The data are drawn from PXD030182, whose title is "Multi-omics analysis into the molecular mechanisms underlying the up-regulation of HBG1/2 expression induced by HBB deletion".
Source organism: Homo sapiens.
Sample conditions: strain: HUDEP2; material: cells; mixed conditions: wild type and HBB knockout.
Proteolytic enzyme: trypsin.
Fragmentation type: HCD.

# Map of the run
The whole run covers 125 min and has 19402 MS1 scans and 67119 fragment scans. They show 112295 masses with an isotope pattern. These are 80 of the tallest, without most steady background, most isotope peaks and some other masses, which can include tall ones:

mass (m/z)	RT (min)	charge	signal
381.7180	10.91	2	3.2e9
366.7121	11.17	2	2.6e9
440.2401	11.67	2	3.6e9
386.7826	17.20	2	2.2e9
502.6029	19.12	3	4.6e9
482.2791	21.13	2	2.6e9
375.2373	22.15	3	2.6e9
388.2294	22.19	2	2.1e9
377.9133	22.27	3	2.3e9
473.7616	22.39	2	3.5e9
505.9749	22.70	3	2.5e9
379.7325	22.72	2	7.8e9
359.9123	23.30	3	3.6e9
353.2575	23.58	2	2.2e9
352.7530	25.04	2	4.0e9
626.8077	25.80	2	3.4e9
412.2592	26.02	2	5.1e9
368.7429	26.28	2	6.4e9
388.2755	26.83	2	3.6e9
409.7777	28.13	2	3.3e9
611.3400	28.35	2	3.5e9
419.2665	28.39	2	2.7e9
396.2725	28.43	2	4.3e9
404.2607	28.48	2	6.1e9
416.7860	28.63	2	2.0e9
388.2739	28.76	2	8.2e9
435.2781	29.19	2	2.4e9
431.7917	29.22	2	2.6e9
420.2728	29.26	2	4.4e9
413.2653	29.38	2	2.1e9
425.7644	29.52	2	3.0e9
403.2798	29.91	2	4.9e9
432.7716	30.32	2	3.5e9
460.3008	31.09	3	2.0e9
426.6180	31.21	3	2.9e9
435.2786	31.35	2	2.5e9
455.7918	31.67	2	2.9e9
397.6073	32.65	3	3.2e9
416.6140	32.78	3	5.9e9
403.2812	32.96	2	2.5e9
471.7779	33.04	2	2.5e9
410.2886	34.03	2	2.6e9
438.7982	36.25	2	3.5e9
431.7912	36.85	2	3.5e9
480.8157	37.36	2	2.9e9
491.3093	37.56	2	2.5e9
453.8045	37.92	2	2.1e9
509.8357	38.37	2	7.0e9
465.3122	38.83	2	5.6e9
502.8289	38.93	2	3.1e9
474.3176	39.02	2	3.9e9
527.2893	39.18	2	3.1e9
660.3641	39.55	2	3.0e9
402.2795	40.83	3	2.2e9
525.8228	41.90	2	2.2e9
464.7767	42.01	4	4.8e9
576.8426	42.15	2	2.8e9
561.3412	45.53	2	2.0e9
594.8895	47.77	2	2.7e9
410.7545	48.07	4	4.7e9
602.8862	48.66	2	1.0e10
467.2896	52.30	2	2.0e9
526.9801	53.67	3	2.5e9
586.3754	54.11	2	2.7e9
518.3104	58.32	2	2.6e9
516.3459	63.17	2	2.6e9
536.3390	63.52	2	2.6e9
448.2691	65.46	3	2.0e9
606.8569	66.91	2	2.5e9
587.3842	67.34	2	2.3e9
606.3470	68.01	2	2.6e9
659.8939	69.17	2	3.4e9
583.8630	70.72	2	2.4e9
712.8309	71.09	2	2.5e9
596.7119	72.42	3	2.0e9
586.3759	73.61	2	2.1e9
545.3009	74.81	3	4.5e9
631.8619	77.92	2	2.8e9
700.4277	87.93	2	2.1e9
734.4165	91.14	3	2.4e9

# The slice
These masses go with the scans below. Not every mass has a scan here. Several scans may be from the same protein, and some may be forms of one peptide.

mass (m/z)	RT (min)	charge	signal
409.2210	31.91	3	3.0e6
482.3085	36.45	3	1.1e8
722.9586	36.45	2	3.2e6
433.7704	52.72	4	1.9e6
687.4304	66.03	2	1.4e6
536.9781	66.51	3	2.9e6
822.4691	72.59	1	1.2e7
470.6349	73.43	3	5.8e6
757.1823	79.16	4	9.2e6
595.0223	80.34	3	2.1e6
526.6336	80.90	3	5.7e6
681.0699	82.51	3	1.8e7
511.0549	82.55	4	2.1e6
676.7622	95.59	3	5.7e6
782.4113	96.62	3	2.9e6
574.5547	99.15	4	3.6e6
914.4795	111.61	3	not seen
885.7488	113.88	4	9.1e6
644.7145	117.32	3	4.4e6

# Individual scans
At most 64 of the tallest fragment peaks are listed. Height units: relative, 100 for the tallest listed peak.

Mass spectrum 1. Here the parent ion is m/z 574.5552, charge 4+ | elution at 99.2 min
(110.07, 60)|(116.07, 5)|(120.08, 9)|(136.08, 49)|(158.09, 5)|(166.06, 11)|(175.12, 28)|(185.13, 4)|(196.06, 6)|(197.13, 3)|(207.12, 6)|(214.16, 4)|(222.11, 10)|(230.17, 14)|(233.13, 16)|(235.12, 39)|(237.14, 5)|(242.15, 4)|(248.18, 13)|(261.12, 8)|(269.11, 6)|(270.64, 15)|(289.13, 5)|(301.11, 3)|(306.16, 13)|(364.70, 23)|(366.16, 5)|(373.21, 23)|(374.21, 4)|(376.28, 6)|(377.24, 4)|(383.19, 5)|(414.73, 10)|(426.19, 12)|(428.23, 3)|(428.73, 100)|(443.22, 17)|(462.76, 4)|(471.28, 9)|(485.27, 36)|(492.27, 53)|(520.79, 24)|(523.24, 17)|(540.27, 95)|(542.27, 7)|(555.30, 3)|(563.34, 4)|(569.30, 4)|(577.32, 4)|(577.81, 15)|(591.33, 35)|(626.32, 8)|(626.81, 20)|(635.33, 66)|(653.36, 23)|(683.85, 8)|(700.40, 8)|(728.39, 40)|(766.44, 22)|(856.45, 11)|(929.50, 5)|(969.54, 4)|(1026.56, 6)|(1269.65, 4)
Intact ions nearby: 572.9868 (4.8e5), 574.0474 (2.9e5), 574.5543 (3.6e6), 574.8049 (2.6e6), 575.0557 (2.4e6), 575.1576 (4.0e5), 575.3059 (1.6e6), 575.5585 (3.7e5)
Proposed peptide: [TMT6plex]-FDVHQLANDPYLLPHMR - 99%
Source protein: Serine/threonine-protein kinase tousled-like 1 (TLK1, Q9UKI8)
Peak identities: immonium H = 110.07; immonium F = 120.08; immonium Y = 136.08; y(1)-NH3 = 158.09; y(1) = 175.12; internal-LA = 185.13; internal-PH-CO = 207.12; internal-QL-CO = 214.16; y(3)²⁺ = 222.11; cleaved tag = 230.17; internal-PY-CO = 233.13; internal-PH = 235.12; internal-VH = 237.14; internal-QL = 242.15; internal-PY = 261.12; internal-HM = 269.11; y(4)²⁺ = 270.64; y(2)-NH3 = 289.13; internal-AND = 301.11; y(2) = 306.16; b(4)²⁺ = 364.70; internal-PHM = 366.16; internal-PYL = 374.21; b(1) = 377.24; y(3)-NH3 = 426.19; b(5)²⁺ = 428.73; y(3) = 443.22; b(6)²⁺ = 485.27; b(2) = 492.27; b(7)²⁺ = 520.79; y(4)-NH3 = 523.24; y(4) = 540.27; a(3) = 563.34; b(8)-NH3²⁺ = 569.30; b(8)²⁺ = 577.81; b(3) = 591.33; b(9)-H2O²⁺ = 626.32; b(9)-NH3²⁺ = 626.81; b(9)²⁺ = 635.33; y(5) = 653.36; b(10)²⁺ = 683.85; a(4) = 700.40; b(4) = 728.39; y(6) = 766.44; b(5) = 856.45; y(7) = 929.50; b(6) = 969.54; y(8) = 1026.56; b(9) = 1269.65

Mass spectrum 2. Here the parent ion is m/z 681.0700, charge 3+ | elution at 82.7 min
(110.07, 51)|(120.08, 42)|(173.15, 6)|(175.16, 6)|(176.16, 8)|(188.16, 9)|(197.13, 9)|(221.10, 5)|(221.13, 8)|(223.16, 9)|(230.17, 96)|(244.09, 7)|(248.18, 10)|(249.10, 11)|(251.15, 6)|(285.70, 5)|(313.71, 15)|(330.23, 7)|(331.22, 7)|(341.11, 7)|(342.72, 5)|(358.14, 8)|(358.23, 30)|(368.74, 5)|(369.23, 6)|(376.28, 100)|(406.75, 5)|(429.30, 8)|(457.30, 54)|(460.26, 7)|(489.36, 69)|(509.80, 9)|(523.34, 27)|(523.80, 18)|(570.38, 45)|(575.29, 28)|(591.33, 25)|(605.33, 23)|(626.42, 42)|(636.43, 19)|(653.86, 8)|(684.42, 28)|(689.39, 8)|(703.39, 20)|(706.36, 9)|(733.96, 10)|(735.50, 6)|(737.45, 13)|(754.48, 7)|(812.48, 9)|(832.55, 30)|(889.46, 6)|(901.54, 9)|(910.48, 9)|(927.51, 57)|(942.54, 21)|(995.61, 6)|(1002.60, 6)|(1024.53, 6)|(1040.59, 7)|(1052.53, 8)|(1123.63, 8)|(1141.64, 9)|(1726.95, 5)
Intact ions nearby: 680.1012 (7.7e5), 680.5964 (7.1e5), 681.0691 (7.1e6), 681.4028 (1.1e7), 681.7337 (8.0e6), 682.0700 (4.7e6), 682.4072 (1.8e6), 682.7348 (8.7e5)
Proposed peptide: [TMT6plex]-TEDGGK[TMT6plex]YPVIFK[TMT6plex] - 99%
Source protein: Phosphatidylinositol 3-kinase catalytic subunit type 3 (PIK3C3, Q8NEB9)
Peak identities: immonium F = 120.08; cleaved tag = 230.17; b(1) = 331.22; y(1) = 376.28; b(2) = 460.26; y(2) = 523.34; b(6)²⁺ = 523.80; b(3) = 575.29; b(7)²⁺ = 605.33; y(3) = 636.43; b(8)²⁺ = 653.86; b(9)²⁺ = 703.39; y(9)²⁺ = 733.96; y(4) = 735.50; y(5) = 832.55; y(6) = 995.61

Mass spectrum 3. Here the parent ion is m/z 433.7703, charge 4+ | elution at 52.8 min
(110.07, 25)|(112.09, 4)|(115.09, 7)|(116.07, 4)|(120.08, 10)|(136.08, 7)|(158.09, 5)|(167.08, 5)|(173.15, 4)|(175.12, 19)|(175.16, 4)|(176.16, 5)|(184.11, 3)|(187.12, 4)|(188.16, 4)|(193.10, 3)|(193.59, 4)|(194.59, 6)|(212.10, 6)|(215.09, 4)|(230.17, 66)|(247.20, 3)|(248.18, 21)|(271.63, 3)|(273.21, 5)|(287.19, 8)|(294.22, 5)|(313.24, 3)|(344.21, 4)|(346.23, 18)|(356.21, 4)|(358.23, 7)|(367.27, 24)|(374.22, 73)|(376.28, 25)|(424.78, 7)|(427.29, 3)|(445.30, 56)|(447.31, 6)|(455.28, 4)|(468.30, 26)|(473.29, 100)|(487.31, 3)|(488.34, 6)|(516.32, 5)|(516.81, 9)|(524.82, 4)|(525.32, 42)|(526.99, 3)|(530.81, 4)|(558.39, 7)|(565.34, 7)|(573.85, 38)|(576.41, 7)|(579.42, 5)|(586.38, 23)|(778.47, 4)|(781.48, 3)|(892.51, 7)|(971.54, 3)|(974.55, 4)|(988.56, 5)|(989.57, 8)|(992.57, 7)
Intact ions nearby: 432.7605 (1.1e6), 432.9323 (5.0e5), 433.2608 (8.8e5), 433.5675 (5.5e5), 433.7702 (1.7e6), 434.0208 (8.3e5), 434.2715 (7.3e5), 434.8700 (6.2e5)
Proposed peptide: [TMT6plex]-GSVLPNSDK[TMT6plex]K[TMT6plex] - 99%
Source protein: Sterol carrier protein 2 (SCP2, P22307)
Peak identities: internal-PN-CO = 184.11; internal-PN = 212.10; cleaved tag = 230.17; b(1) = 287.19; a(2) = 346.23; b(2)-H2O = 356.21; y(2)²⁺ = 367.27; b(2) = 374.22; y(1) = 376.28; y(3)²⁺ = 424.78; a(3) = 445.30; b(3)-H2O = 455.28; y(4)²⁺ = 468.30; b(3) = 473.29; y(5)-H2O²⁺ = 516.32; y(5)-NH3²⁺ = 516.81; y(5)²⁺ = 525.32; y(6)-NH3²⁺ = 565.34; y(6)²⁺ = 573.85; b(4) = 586.38

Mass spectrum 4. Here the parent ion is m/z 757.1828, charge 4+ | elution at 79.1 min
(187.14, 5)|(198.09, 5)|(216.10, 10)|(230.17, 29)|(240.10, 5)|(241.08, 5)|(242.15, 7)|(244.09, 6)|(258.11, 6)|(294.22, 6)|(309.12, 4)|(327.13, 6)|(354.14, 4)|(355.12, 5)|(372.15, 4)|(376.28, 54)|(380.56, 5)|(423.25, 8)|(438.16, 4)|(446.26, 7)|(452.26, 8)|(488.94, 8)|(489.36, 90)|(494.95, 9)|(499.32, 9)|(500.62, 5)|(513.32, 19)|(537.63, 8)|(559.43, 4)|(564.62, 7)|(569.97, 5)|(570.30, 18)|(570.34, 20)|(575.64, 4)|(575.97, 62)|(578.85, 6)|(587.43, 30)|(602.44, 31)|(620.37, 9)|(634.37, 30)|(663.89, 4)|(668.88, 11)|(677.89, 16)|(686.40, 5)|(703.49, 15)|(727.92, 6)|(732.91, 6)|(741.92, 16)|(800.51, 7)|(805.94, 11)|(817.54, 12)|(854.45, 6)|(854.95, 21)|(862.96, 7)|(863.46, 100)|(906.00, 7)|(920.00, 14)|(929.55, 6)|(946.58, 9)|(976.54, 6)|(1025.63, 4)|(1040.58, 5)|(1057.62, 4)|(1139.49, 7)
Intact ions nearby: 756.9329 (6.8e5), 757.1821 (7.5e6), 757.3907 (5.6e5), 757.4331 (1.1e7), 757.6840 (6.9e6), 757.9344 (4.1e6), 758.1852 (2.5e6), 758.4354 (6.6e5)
Proposed peptide: [TMT6plex]-K[TMT6plex]PFGHNQSQQDILQENTILK[TMT6plex] - 99%
Source protein: Serine/threonine-protein kinase tousled-like 1 (TLK1, Q9UKI8) (or a close relative)
Peak identities: internal-QS-H2O = 198.09; internal-QS = 216.10; cleaved tag = 230.17; internal-QE-H2O = 240.10; internal-LQ = 242.15; internal-QD = 244.09; internal-QE = 258.11; b(1)²⁺ = 294.22; internal-QQD = 372.15; y(1) = 376.28; b(6)³⁺ = 380.56; b(7)³⁺ = 423.25; b(8)³⁺ = 452.26; y(2) = 489.36; b(9)³⁺ = 494.95; b(5)²⁺ = 513.32; b(10)³⁺ = 537.63; a(1) = 559.43; b(6)²⁺ = 570.34; b(11)³⁺ = 575.97; b(1) = 587.43; y(3) = 602.44; b(7)²⁺ = 634.37; b(8)-H2O²⁺ = 668.88; b(8)²⁺ = 677.89; y(4) = 703.49; b(9)-H2O²⁺ = 732.91; b(9)²⁺ = 741.92; y(5)-NH3 = 800.51; b(10)²⁺ = 805.94; y(5) = 817.54; b(11)-H2O²⁺ = 854.45; b(11)-NH3²⁺ = 854.95; b(11)²⁺ = 863.46; b(12)²⁺ = 920.00; y(6)-NH3 = 929.55; y(6) = 946.58; b(13)²⁺ = 976.54; b(5) = 1025.63; y(7)-NH3 = 1057.62

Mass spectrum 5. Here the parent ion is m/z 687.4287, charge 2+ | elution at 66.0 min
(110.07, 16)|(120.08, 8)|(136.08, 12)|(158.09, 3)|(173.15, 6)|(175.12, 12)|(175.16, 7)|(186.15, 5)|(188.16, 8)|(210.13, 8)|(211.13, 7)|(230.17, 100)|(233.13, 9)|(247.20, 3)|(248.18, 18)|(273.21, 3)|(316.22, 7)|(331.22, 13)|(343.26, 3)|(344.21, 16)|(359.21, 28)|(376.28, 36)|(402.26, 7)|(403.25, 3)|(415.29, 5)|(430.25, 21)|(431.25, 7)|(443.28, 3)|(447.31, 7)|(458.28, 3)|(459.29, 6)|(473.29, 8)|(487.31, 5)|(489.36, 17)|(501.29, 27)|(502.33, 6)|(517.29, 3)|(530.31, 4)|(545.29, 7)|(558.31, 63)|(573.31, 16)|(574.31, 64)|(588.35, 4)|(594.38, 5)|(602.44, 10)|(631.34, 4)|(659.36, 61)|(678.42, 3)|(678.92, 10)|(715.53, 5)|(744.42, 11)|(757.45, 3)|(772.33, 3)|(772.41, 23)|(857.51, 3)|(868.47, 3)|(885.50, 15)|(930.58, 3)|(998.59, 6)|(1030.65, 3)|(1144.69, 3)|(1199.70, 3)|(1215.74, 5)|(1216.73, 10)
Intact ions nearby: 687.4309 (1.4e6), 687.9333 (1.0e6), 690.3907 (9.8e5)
Proposed peptide: [TMT6plex]-NSNNLIIK[TMT6plex] - 99%
Source protein: Pannexin-1 (PANX1, Q96RD7)
Peak identities: cleaved tag = 230.17; a(1) = 316.22; b(1) = 344.21; y(1) = 376.28; a(2) = 403.25; y(5)²⁺ = 415.29; b(2) = 431.25; y(2) = 489.36; a(3) = 517.29; b(3) = 545.29; y(3) = 602.44; p-H2O²⁺ = 678.42; p-NH3²⁺ = 678.92; y(4) = 715.53; a(5) = 744.42; b(5) = 772.41; a(6) = 857.51; b(6)-NH3 = 868.47; b(6) = 885.50; b(7) = 998.59; y(7) = 1030.65

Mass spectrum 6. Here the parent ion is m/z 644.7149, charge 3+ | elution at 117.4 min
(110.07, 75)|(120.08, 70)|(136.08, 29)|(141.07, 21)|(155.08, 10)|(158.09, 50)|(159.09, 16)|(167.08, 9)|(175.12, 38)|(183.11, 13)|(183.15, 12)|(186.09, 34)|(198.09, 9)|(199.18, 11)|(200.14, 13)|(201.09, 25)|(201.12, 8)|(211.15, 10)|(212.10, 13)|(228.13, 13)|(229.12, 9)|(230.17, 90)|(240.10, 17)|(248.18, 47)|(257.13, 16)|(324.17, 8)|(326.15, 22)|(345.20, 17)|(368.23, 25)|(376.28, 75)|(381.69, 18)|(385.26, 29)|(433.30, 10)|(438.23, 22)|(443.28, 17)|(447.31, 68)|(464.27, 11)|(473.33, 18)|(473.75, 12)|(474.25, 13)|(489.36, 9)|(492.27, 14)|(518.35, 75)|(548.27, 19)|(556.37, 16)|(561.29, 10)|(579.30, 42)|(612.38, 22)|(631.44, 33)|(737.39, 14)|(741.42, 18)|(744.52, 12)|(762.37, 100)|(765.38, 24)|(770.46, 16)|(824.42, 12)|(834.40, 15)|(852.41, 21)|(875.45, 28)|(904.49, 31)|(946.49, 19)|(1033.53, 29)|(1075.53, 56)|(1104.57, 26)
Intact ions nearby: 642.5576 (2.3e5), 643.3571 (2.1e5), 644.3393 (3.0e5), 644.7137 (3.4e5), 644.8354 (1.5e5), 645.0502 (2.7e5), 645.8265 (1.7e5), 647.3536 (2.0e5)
Proposed peptide: [+229.1629]-SGC[+71.0371]VDIAEILLAAK[+229.1629] - 90%
Source protein: Histone-lysine N-methyltransferase EHMT1 (EHMT1, Q9H9B1)
Peak identities: cleaved tag = 230.17; y(1) = 376.28; y(2) = 447.31; y(3) = 518.35; b(3) = 548.27; y(4) = 631.44; y(5) = 744.52; b(5) = 762.37; b(6) = 875.45; b(7) = 946.49; b(8) = 1075.53

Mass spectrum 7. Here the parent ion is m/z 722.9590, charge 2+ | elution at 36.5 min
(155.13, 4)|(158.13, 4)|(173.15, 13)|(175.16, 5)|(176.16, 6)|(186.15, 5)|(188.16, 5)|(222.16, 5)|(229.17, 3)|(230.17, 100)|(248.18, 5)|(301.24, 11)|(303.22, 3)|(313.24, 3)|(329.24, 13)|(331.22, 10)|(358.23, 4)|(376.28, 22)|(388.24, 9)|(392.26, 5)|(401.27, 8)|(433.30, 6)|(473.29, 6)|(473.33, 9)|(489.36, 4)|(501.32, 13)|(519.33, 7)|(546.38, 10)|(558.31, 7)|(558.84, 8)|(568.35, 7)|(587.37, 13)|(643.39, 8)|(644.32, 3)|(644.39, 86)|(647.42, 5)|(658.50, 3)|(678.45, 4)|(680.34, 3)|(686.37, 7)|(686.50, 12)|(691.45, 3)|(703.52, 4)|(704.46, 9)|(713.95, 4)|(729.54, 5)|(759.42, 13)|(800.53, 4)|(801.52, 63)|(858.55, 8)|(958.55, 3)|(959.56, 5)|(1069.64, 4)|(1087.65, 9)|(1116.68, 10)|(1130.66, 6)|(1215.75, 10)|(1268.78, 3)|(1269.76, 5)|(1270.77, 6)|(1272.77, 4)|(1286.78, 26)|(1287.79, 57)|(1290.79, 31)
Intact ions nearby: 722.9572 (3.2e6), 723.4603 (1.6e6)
Proposed peptide: [TMT6plex]-VK[TMT6plex]DGPGGK[TMT6plex] - 99%
Source protein: Sterol carrier protein 2 (SCP2, P22307)
Peak identities: cleaved tag = 230.17; a(1) = 301.24; b(1) = 329.24; y(1) = 376.28; y(2) = 433.30; y(3)-NH3 = 473.29; y(7)²⁺ = 558.84; y(4) = 587.37; y(5) = 644.39; a(2) = 658.50; b(2) = 686.50; p-H2O²⁺ = 713.95; y(6) = 759.42; b(3) = 801.52; b(4) = 858.55; b(7) = 1069.64; y(7) = 1116.68

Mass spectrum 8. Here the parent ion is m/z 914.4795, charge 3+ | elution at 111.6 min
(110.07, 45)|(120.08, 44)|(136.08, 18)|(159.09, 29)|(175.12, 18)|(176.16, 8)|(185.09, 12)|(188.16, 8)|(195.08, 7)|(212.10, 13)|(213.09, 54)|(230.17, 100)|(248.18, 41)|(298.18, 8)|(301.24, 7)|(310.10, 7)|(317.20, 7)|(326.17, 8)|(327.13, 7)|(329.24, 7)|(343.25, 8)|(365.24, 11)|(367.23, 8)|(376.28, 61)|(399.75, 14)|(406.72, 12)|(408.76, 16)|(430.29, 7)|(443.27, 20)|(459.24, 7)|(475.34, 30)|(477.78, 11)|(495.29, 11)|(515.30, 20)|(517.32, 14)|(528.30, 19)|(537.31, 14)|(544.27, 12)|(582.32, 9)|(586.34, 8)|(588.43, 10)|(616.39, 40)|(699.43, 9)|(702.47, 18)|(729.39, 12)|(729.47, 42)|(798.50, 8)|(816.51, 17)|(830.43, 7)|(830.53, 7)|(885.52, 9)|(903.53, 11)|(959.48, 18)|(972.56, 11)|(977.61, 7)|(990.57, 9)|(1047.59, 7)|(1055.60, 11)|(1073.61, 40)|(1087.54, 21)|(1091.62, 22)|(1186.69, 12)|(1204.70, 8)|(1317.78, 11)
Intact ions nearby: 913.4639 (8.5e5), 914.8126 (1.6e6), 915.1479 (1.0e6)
Proposed peptide: [TMT6plex]-HGASFTEQWTDGFAFQNLVK[TMT6plex] - 99%
Source protein: Serine/threonine-protein kinase tousled-like 1 (TLK1, Q9UKI8)
Peak identities: immonium H = 110.07; immonium F = 120.08; immonium W = 159.09; cleaved tag = 230.17; b(1) = 367.23; y(1) = 376.28; b(6)-H2O²⁺ = 406.72; y(2) = 475.34; b(3) = 495.29; b(8)²⁺ = 544.27; b(4) = 582.32; y(3) = 588.43; y(4) = 702.47; b(5) = 729.39; b(6) = 830.43; y(5) = 830.53; b(7) = 959.48; y(6) = 977.61; b(8) = 1087.54

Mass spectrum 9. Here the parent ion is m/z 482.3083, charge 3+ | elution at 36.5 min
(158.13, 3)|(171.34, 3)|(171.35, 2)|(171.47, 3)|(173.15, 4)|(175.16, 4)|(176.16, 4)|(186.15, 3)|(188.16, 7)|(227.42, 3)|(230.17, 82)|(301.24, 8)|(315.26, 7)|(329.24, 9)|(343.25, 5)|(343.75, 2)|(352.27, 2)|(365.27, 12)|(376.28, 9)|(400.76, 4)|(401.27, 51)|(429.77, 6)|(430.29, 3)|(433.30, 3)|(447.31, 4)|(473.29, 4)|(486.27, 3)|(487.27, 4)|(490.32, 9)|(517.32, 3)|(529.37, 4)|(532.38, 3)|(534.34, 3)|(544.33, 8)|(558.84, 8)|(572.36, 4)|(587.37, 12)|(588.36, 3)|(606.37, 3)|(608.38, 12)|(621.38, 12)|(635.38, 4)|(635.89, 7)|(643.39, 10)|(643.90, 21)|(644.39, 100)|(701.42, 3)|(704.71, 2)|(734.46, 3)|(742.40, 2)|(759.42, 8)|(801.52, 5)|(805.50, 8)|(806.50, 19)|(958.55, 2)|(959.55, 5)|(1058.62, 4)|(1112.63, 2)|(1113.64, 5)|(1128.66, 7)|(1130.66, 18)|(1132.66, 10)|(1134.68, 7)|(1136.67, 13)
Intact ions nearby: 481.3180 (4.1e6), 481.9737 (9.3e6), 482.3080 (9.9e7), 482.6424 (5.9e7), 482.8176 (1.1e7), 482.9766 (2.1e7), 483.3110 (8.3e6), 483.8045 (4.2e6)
The same neutral mass as scan 7, in a different charge state and at about the same time. Recurring here: scan 7's b(1), b(3), y(1), y(2), y(4), y(5), y(6) and y(7)²⁺.
Proposed peptide: [TMT6plex]-VK[TMT6plex]DGPGGK[TMT6plex] - 99%
Source protein: Sterol carrier protein 2 (SCP2, P22307)
Peak identities: cleaved tag = 230.17; a(1) = 301.24; b(1) = 329.24; b(2)²⁺ = 343.75; y(1) = 376.28; b(3)²⁺ = 401.27; b(4)²⁺ = 429.77; y(2) = 433.30; y(3)-NH3 = 473.29; y(3) = 490.32; y(7)²⁺ = 558.84; y(4) = 587.37; y(5) = 644.39; y(6)-NH3 = 742.40; y(6) = 759.42; b(3) = 801.52

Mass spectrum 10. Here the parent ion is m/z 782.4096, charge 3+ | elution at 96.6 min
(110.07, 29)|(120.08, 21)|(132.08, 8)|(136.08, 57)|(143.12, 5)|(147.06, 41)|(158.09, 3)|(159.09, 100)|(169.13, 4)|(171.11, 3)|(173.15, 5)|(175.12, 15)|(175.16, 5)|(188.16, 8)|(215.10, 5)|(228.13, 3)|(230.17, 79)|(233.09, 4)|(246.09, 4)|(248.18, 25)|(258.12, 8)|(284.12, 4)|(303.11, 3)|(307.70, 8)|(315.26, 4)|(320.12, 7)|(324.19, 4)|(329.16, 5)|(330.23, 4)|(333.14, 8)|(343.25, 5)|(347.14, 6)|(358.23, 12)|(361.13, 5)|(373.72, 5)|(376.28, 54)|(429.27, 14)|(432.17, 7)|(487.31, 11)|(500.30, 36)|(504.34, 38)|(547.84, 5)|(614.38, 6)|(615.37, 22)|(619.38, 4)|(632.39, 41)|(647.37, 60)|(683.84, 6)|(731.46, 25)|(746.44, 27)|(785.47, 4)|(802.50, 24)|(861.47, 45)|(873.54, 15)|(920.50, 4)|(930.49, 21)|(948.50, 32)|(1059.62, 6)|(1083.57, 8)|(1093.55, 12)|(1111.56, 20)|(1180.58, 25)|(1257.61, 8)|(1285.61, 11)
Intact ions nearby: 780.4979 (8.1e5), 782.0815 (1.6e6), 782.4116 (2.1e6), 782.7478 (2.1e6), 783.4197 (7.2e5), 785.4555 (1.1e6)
Proposed peptide: [+229.1629]-QAAFVDSYC[+71.0371]WAAVQQK[+229.1629] selected as M+1 - 90%
Source protein: Pannexin-1 (PANX1, Q96RD7)
Peak identities: immonium F = 120.08; immonium Y = 136.08; internal-AV-CO = 143.12; immonium W = 159.09; internal-AV = 171.11; internal-VD = 215.10; internal-VQ = 228.13; cleaved tag = 230.17; internal-WA = 258.12; internal-WAA = 329.16; a(1) = 330.23; internal-C[+71.0371]W-CO = 333.14; b(1) = 358.23; internal-C[+71.0371]W = 361.13; y(1) = 376.28; b(2) = 429.27; internal-C[+71.0371]WA = 432.17; y(2)-NH3 = 487.31; b(3) = 500.30; y(2) = 504.34; y(3)-H2O = 614.38; y(3)-NH3 = 615.37; a(4) = 619.38; y(3) = 632.39; b(4) = 647.37; y(4) = 731.46; b(5) = 746.44; y(5)-NH3 = 785.47; y(5) = 802.50; b(6) = 861.47; y(6) = 873.54; a(7) = 920.50; b(7)-H2O = 930.49; b(7) = 948.50; y(7) = 1059.62; a(8) = 1083.57; b(8)-H2O = 1093.55; b(8) = 1111.56; a(9) = 1257.61; b(9) = 1285.61

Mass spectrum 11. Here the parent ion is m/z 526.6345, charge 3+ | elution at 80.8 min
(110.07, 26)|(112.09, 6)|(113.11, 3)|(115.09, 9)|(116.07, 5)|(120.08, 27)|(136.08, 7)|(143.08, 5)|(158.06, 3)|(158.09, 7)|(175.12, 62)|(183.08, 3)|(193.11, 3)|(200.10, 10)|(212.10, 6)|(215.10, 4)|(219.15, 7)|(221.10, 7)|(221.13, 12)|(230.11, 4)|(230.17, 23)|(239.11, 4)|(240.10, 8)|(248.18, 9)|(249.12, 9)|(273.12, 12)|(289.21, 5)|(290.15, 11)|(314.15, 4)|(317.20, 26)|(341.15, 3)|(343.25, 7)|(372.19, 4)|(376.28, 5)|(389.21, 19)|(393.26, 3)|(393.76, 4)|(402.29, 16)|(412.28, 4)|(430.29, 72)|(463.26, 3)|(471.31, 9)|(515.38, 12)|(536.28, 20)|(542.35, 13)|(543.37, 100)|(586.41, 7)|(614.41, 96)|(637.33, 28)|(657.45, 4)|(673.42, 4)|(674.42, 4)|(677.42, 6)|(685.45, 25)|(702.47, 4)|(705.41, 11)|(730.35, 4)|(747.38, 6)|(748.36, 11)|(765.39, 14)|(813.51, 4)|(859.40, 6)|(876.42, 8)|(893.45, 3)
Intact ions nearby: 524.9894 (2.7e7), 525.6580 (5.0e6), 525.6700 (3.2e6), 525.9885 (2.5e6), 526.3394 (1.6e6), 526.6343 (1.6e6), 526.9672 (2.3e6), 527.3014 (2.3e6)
Proposed peptide: [TMT6plex]-SLLAAQQTFVDR - 99%
Source protein: Phosphatidylinositol 3-kinase catalytic subunit type 3 (PIK3C3, Q8NEB9)
Peak identities: immonium R-NH3 = 112.09; internal-AA-CO = 115.09; immonium F = 120.08; internal-AA = 143.08; y(1)-NH3 = 158.09; y(1) = 175.12; internal-AQ = 200.10; internal-QT-H2O = 212.10; internal-VD = 215.10; internal-TF-CO = 221.13; internal-QT = 230.11; cleaved tag = 230.17; internal-TF = 249.12; y(2)-NH3 = 273.12; a(1) = 289.21; y(2) = 290.15; b(1) = 317.20; y(3)-NH3 = 372.19; y(3) = 389.21; a(2) = 402.29; b(2)-H2O = 412.28; b(2) = 430.29; a(3) = 515.38; y(4) = 536.28; b(3) = 543.37; a(4) = 586.41; b(4) = 614.41; y(5) = 637.33; a(5) = 657.45; b(5) = 685.45; y(6)-H2O = 747.38; y(6)-NH3 = 748.36; y(6) = 765.39; b(6) = 813.51; y(7)-NH3 = 876.42; y(7) = 893.45

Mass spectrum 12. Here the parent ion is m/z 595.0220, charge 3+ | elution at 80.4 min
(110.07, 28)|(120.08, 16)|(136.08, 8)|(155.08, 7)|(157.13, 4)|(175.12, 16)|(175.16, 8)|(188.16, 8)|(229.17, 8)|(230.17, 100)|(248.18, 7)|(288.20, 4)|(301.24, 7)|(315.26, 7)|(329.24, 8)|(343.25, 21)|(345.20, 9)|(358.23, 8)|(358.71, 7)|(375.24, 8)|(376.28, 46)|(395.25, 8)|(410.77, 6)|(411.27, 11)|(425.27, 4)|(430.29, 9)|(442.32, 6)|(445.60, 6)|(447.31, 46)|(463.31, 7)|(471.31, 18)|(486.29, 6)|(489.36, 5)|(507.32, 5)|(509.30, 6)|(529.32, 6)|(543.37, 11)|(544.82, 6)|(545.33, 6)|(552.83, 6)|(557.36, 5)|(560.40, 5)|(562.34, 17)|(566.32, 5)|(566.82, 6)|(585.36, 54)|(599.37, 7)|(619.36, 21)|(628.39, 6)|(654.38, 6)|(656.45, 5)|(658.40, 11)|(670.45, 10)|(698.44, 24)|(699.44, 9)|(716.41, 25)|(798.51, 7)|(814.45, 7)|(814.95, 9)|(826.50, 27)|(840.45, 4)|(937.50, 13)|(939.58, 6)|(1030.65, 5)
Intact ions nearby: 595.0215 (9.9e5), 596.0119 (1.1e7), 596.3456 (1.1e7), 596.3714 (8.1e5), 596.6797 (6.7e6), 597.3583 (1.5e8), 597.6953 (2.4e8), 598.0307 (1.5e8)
Proposed peptide: [TMT6plex]-LQNLQLQPGN[Deamidated]AK[TMT6plex] - 99%
Source protein: Sterol carrier protein 2 (SCP2, P22307)
Peak identities: internal-PG = 155.08; cleaved tag = 230.17; a(1) = 315.26; b(1) = 343.25; y(5)²⁺ = 358.71; y(1) = 376.28; y(2)-NH3 = 430.29; y(2) = 447.31; b(2) = 471.31; a(3) = 557.36; y(3) = 562.34; b(3) = 585.36; y(4) = 619.36; a(4) = 670.45; b(4) = 698.44; y(5) = 716.41; a(5) = 798.51; b(5) = 826.50; b(6) = 939.58

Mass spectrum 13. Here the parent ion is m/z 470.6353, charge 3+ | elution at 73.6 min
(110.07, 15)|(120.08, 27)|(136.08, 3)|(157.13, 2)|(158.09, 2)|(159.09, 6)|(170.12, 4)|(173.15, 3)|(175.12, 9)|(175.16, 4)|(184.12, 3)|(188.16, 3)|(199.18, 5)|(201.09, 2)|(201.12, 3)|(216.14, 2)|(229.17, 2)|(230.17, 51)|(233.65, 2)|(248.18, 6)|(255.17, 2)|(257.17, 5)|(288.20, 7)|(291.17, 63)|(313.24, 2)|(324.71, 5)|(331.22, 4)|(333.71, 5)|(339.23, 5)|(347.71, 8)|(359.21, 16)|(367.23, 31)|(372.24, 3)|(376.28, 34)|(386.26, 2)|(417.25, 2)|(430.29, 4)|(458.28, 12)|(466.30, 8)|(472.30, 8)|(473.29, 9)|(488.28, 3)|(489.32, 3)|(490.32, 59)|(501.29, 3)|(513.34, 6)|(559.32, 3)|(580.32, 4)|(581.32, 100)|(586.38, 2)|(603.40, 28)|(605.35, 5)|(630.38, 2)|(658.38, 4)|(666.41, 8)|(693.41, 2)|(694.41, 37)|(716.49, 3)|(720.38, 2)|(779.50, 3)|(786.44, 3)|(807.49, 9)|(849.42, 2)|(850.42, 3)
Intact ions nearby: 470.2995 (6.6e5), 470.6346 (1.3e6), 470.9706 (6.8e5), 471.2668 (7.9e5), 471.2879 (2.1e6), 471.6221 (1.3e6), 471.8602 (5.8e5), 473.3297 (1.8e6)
Proposed peptide: [TMT6plex]-HVDLLINK[TMT6plex] - 99%
Source protein: Sterol carrier protein 2 (SCP2, P22307)
Peak identities: immonium H = 110.07; b(1)²⁺ = 184.12; cleaved tag = 230.17; b(2)²⁺ = 233.65; b(3)²⁺ = 291.17; a(1) = 339.23; b(4)²⁺ = 347.71; b(1) = 367.23; y(1) = 376.28; b(2) = 466.30; y(2)-NH3 = 473.29; y(2) = 490.32; y(7)-H2O²⁺ = 513.34; b(3) = 581.32; y(3)-NH3 = 586.38; y(3) = 603.40; a(4) = 666.41; b(4) = 694.41; y(4) = 716.49; a(5) = 779.50; b(5) = 807.49

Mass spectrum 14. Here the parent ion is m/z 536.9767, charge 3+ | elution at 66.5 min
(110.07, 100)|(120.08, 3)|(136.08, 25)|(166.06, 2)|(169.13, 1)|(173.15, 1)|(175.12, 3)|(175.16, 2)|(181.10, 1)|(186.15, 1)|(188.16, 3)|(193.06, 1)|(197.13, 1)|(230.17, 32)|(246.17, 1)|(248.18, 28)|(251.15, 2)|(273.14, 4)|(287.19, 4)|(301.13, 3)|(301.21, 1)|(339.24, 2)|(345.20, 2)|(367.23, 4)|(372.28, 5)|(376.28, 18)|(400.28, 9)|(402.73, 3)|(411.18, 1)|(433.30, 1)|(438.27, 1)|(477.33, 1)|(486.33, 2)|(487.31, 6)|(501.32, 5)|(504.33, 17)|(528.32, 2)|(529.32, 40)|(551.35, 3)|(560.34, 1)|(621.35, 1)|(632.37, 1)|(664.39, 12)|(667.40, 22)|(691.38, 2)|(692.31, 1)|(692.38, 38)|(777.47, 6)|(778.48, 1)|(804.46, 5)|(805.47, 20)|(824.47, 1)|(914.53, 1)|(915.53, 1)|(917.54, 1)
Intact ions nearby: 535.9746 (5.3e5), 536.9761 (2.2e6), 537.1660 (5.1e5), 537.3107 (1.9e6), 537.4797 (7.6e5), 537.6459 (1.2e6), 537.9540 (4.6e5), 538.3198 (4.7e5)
Proposed peptide: [TMT6plex]-GIEYLHYQK[TMT6plex] - 99%
Source protein: Calcium/calmodulin-dependent protein kinase kinase 2 (CAMKK2, Q96RR4)
Peak identities: immonium H = 110.07; immonium Y = 136.08; cleaved tag = 230.17; internal-LH = 251.15; internal-HY-CO = 273.14; b(1) = 287.19; internal-HY = 301.13; a(2) = 372.28; y(1) = 376.28; b(2) = 400.28; y(4)²⁺ = 402.73; y(2)-H2O = 486.33; y(2)-NH3 = 487.31; a(3) = 501.32; y(2) = 504.33; b(3) = 529.32; a(4) = 664.39; y(3) = 667.40; b(4) = 692.38; a(5) = 777.47; y(4) = 804.46; b(5) = 805.47; y(5) = 917.54

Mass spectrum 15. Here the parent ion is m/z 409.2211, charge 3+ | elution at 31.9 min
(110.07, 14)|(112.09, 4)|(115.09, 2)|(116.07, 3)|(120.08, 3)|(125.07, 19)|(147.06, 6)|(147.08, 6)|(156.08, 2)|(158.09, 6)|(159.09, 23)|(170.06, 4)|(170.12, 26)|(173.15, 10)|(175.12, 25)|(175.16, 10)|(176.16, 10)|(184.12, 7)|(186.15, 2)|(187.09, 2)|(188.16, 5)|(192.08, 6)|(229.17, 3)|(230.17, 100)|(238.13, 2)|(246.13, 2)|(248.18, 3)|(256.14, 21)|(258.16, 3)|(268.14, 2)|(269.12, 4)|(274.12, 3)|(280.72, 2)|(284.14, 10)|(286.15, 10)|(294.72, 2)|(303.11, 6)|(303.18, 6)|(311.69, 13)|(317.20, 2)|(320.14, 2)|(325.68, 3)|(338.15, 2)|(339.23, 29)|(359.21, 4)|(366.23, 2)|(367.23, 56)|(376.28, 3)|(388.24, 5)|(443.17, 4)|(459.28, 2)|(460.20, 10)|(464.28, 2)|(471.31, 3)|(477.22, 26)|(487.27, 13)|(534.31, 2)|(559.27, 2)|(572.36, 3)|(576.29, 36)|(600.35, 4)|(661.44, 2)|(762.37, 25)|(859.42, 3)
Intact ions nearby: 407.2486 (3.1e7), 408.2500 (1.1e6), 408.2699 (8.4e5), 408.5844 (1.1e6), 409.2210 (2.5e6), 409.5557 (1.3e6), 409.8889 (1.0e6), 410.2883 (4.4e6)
Proposed peptide: [+229.1629]-HPWVC[+71.0371]QR - 90%
Source protein: Calcium/calmodulin-dependent protein kinase type II subunit beta (CAMK2B, Q13554) (or a close relative)
Peak identities: immonium H = 110.07; immonium R-NH3 = 112.09; y(1)-NH3 = 158.09; immonium W = 159.09; y(1) = 175.12; b(1)²⁺ = 184.12; cleaved tag = 230.17; internal-VC[+71.0371]-CO = 246.13; internal-PW-CO = 256.14; internal-VC[+71.0371] = 274.12; internal-PW = 284.14; y(2)-NH3 = 286.15; internal-C[+71.0371]Q = 303.11; y(2) = 303.18; b(3)²⁺ = 325.68; a(1) = 339.23; b(1) = 367.23; y(3)-NH3 = 460.20; b(2) = 464.28; y(3) = 477.22; y(4)-NH3 = 559.27; y(4) = 576.29; y(5) = 762.37; y(6) = 859.42

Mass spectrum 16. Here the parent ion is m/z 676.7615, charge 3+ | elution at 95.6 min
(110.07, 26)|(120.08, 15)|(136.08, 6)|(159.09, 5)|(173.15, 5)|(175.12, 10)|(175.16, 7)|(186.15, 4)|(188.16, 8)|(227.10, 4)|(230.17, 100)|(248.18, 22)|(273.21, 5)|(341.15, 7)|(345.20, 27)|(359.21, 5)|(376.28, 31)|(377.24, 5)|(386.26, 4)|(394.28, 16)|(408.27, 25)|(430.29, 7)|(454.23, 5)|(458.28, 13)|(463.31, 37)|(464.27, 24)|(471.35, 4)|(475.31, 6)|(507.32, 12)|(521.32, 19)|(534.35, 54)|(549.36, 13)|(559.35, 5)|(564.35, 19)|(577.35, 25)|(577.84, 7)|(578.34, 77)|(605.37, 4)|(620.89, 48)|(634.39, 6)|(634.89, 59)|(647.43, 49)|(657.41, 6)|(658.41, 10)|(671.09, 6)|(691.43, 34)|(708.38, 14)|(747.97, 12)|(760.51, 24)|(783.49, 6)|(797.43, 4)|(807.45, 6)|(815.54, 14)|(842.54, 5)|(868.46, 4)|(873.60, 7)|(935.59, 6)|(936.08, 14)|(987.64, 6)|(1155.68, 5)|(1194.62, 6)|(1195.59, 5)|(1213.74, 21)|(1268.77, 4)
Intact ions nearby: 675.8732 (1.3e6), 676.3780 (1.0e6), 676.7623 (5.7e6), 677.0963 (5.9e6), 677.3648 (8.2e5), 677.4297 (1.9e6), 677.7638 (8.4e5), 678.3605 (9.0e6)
Proposed peptide: [TMT6plex]-DLK[TMT6plex]PENLLLASK[TMT6plex] - 99%
Source protein: Calcium/calmodulin-dependent protein kinase type II subunit beta (CAMK2B, Q13554) (or a close relative)
Peak identities: internal-PE = 227.10; cleaved tag = 230.17; internal-PEN = 341.15; b(1) = 345.20; y(1) = 376.28; b(3)²⁺ = 408.27; a(2) = 430.29; internal-PENL = 454.23; b(2) = 458.28; y(2) = 463.31; internal-LK[TMT6plex] = 471.35; b(5)²⁺ = 521.32; y(3) = 534.35; b(6)²⁺ = 578.34; b(7)²⁺ = 634.89; y(4) = 647.43; p-NH3³⁺ = 671.09; b(8)²⁺ = 691.43; b(9)²⁺ = 747.97; y(5) = 760.51; b(10)²⁺ = 783.49; b(3) = 815.54; y(11)²⁺ = 842.54; y(6) = 873.60; y(7) = 987.64; b(6) = 1155.68; y(9) = 1213.74; b(7) = 1268.77

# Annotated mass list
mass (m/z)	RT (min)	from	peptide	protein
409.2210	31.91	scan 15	[+229.1629]-HPWVC[+71.0371]QR	CAMK2B (or a close relative)
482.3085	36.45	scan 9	[TMT6plex]-VK[TMT6plex]DGPGGK[TMT6plex]	SCP2
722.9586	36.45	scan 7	[TMT6plex]-VK[TMT6plex]DGPGGK[TMT6plex]	SCP2
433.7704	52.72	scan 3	[TMT6plex]-GSVLPNSDK[TMT6plex]K[TMT6plex]	SCP2
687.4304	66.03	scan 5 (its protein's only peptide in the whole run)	[TMT6plex]-NSNNLIIK[TMT6plex]	PANX1 (rests on one peptide)
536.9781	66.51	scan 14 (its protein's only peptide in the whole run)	[TMT6plex]-GIEYLHYQK[TMT6plex]	CAMKK2 (rests on one peptide)
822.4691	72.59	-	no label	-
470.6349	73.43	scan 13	[TMT6plex]-HVDLLINK[TMT6plex]	SCP2
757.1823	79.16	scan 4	[TMT6plex]-K[TMT6plex]PFGHNQSQQDILQENTILK[TMT6plex]	TLK1 (or a close relative)
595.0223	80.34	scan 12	[TMT6plex]-LQNLQLQPGN[Deamidated]AK[TMT6plex]	SCP2
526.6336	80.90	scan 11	[TMT6plex]-SLLAAQQTFVDR	PIK3C3
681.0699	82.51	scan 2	[TMT6plex]-TEDGGK[TMT6plex]YPVIFK[TMT6plex]	PIK3C3
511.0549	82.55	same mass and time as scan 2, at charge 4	[TMT6plex]-TEDGGK[TMT6plex]YPVIFK[TMT6plex]	PIK3C3
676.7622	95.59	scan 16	[TMT6plex]-DLK[TMT6plex]PENLLLASK[TMT6plex]	CAMK2B (or a close relative)
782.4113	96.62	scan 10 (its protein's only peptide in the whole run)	[+229.1629]-QAAFVDSYC[+71.0371]WAAVQQK[+229.1629] selected as M+1	PANX1 (rests on one peptide)
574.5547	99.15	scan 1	[TMT6plex]-FDVHQLANDPYLLPHMR	TLK1
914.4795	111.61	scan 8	[TMT6plex]-HGASFTEQWTDGFAFQNLVK[TMT6plex]	TLK1
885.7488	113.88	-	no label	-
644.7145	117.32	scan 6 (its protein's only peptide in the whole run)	[+229.1629]-SGC[+71.0371]VDIAEILLAAK[+229.1629]	EHMT1 (rests on one peptide)

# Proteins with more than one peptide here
- Scans 1, 4 and 8: 3 peptides of Serine/threonine-protein kinase tousled-like 1 (TLK1, Q9UKI8). These scans cover residues 308-327, 672-691 and 723-739 of its 766 residues. 1 of the peptides could also come from a close relative.
- Scans 2 and 11: 2 peptides of Phosphatidylinositol 3-kinase catalytic subunit type 3 (PIK3C3, Q8NEB9). These scans cover residues 540-551 and 625-636 of its 887 residues.
- Scans 3, 7, 9, 12 and 13: 4 peptides of Sterol carrier protein 2 (SCP2, P22307). These scans cover residues 143-150, 463-470, 483-492 and 535-546 of its 547 residues.
- Scans 5 and 10: 2 peptides of Pannexin-1 (PANX1, Q96RD7). These scans cover residues 76-91 and 205-212 of its 426 residues.
- Scans 15 and 16: 2 peptides of Calcium/calmodulin-dependent protein kinase type II subunit beta (CAMK2B, Q13554). These scans cover residues 136-147 and 269-275 of its 666 residues. Each could also come from a close relative.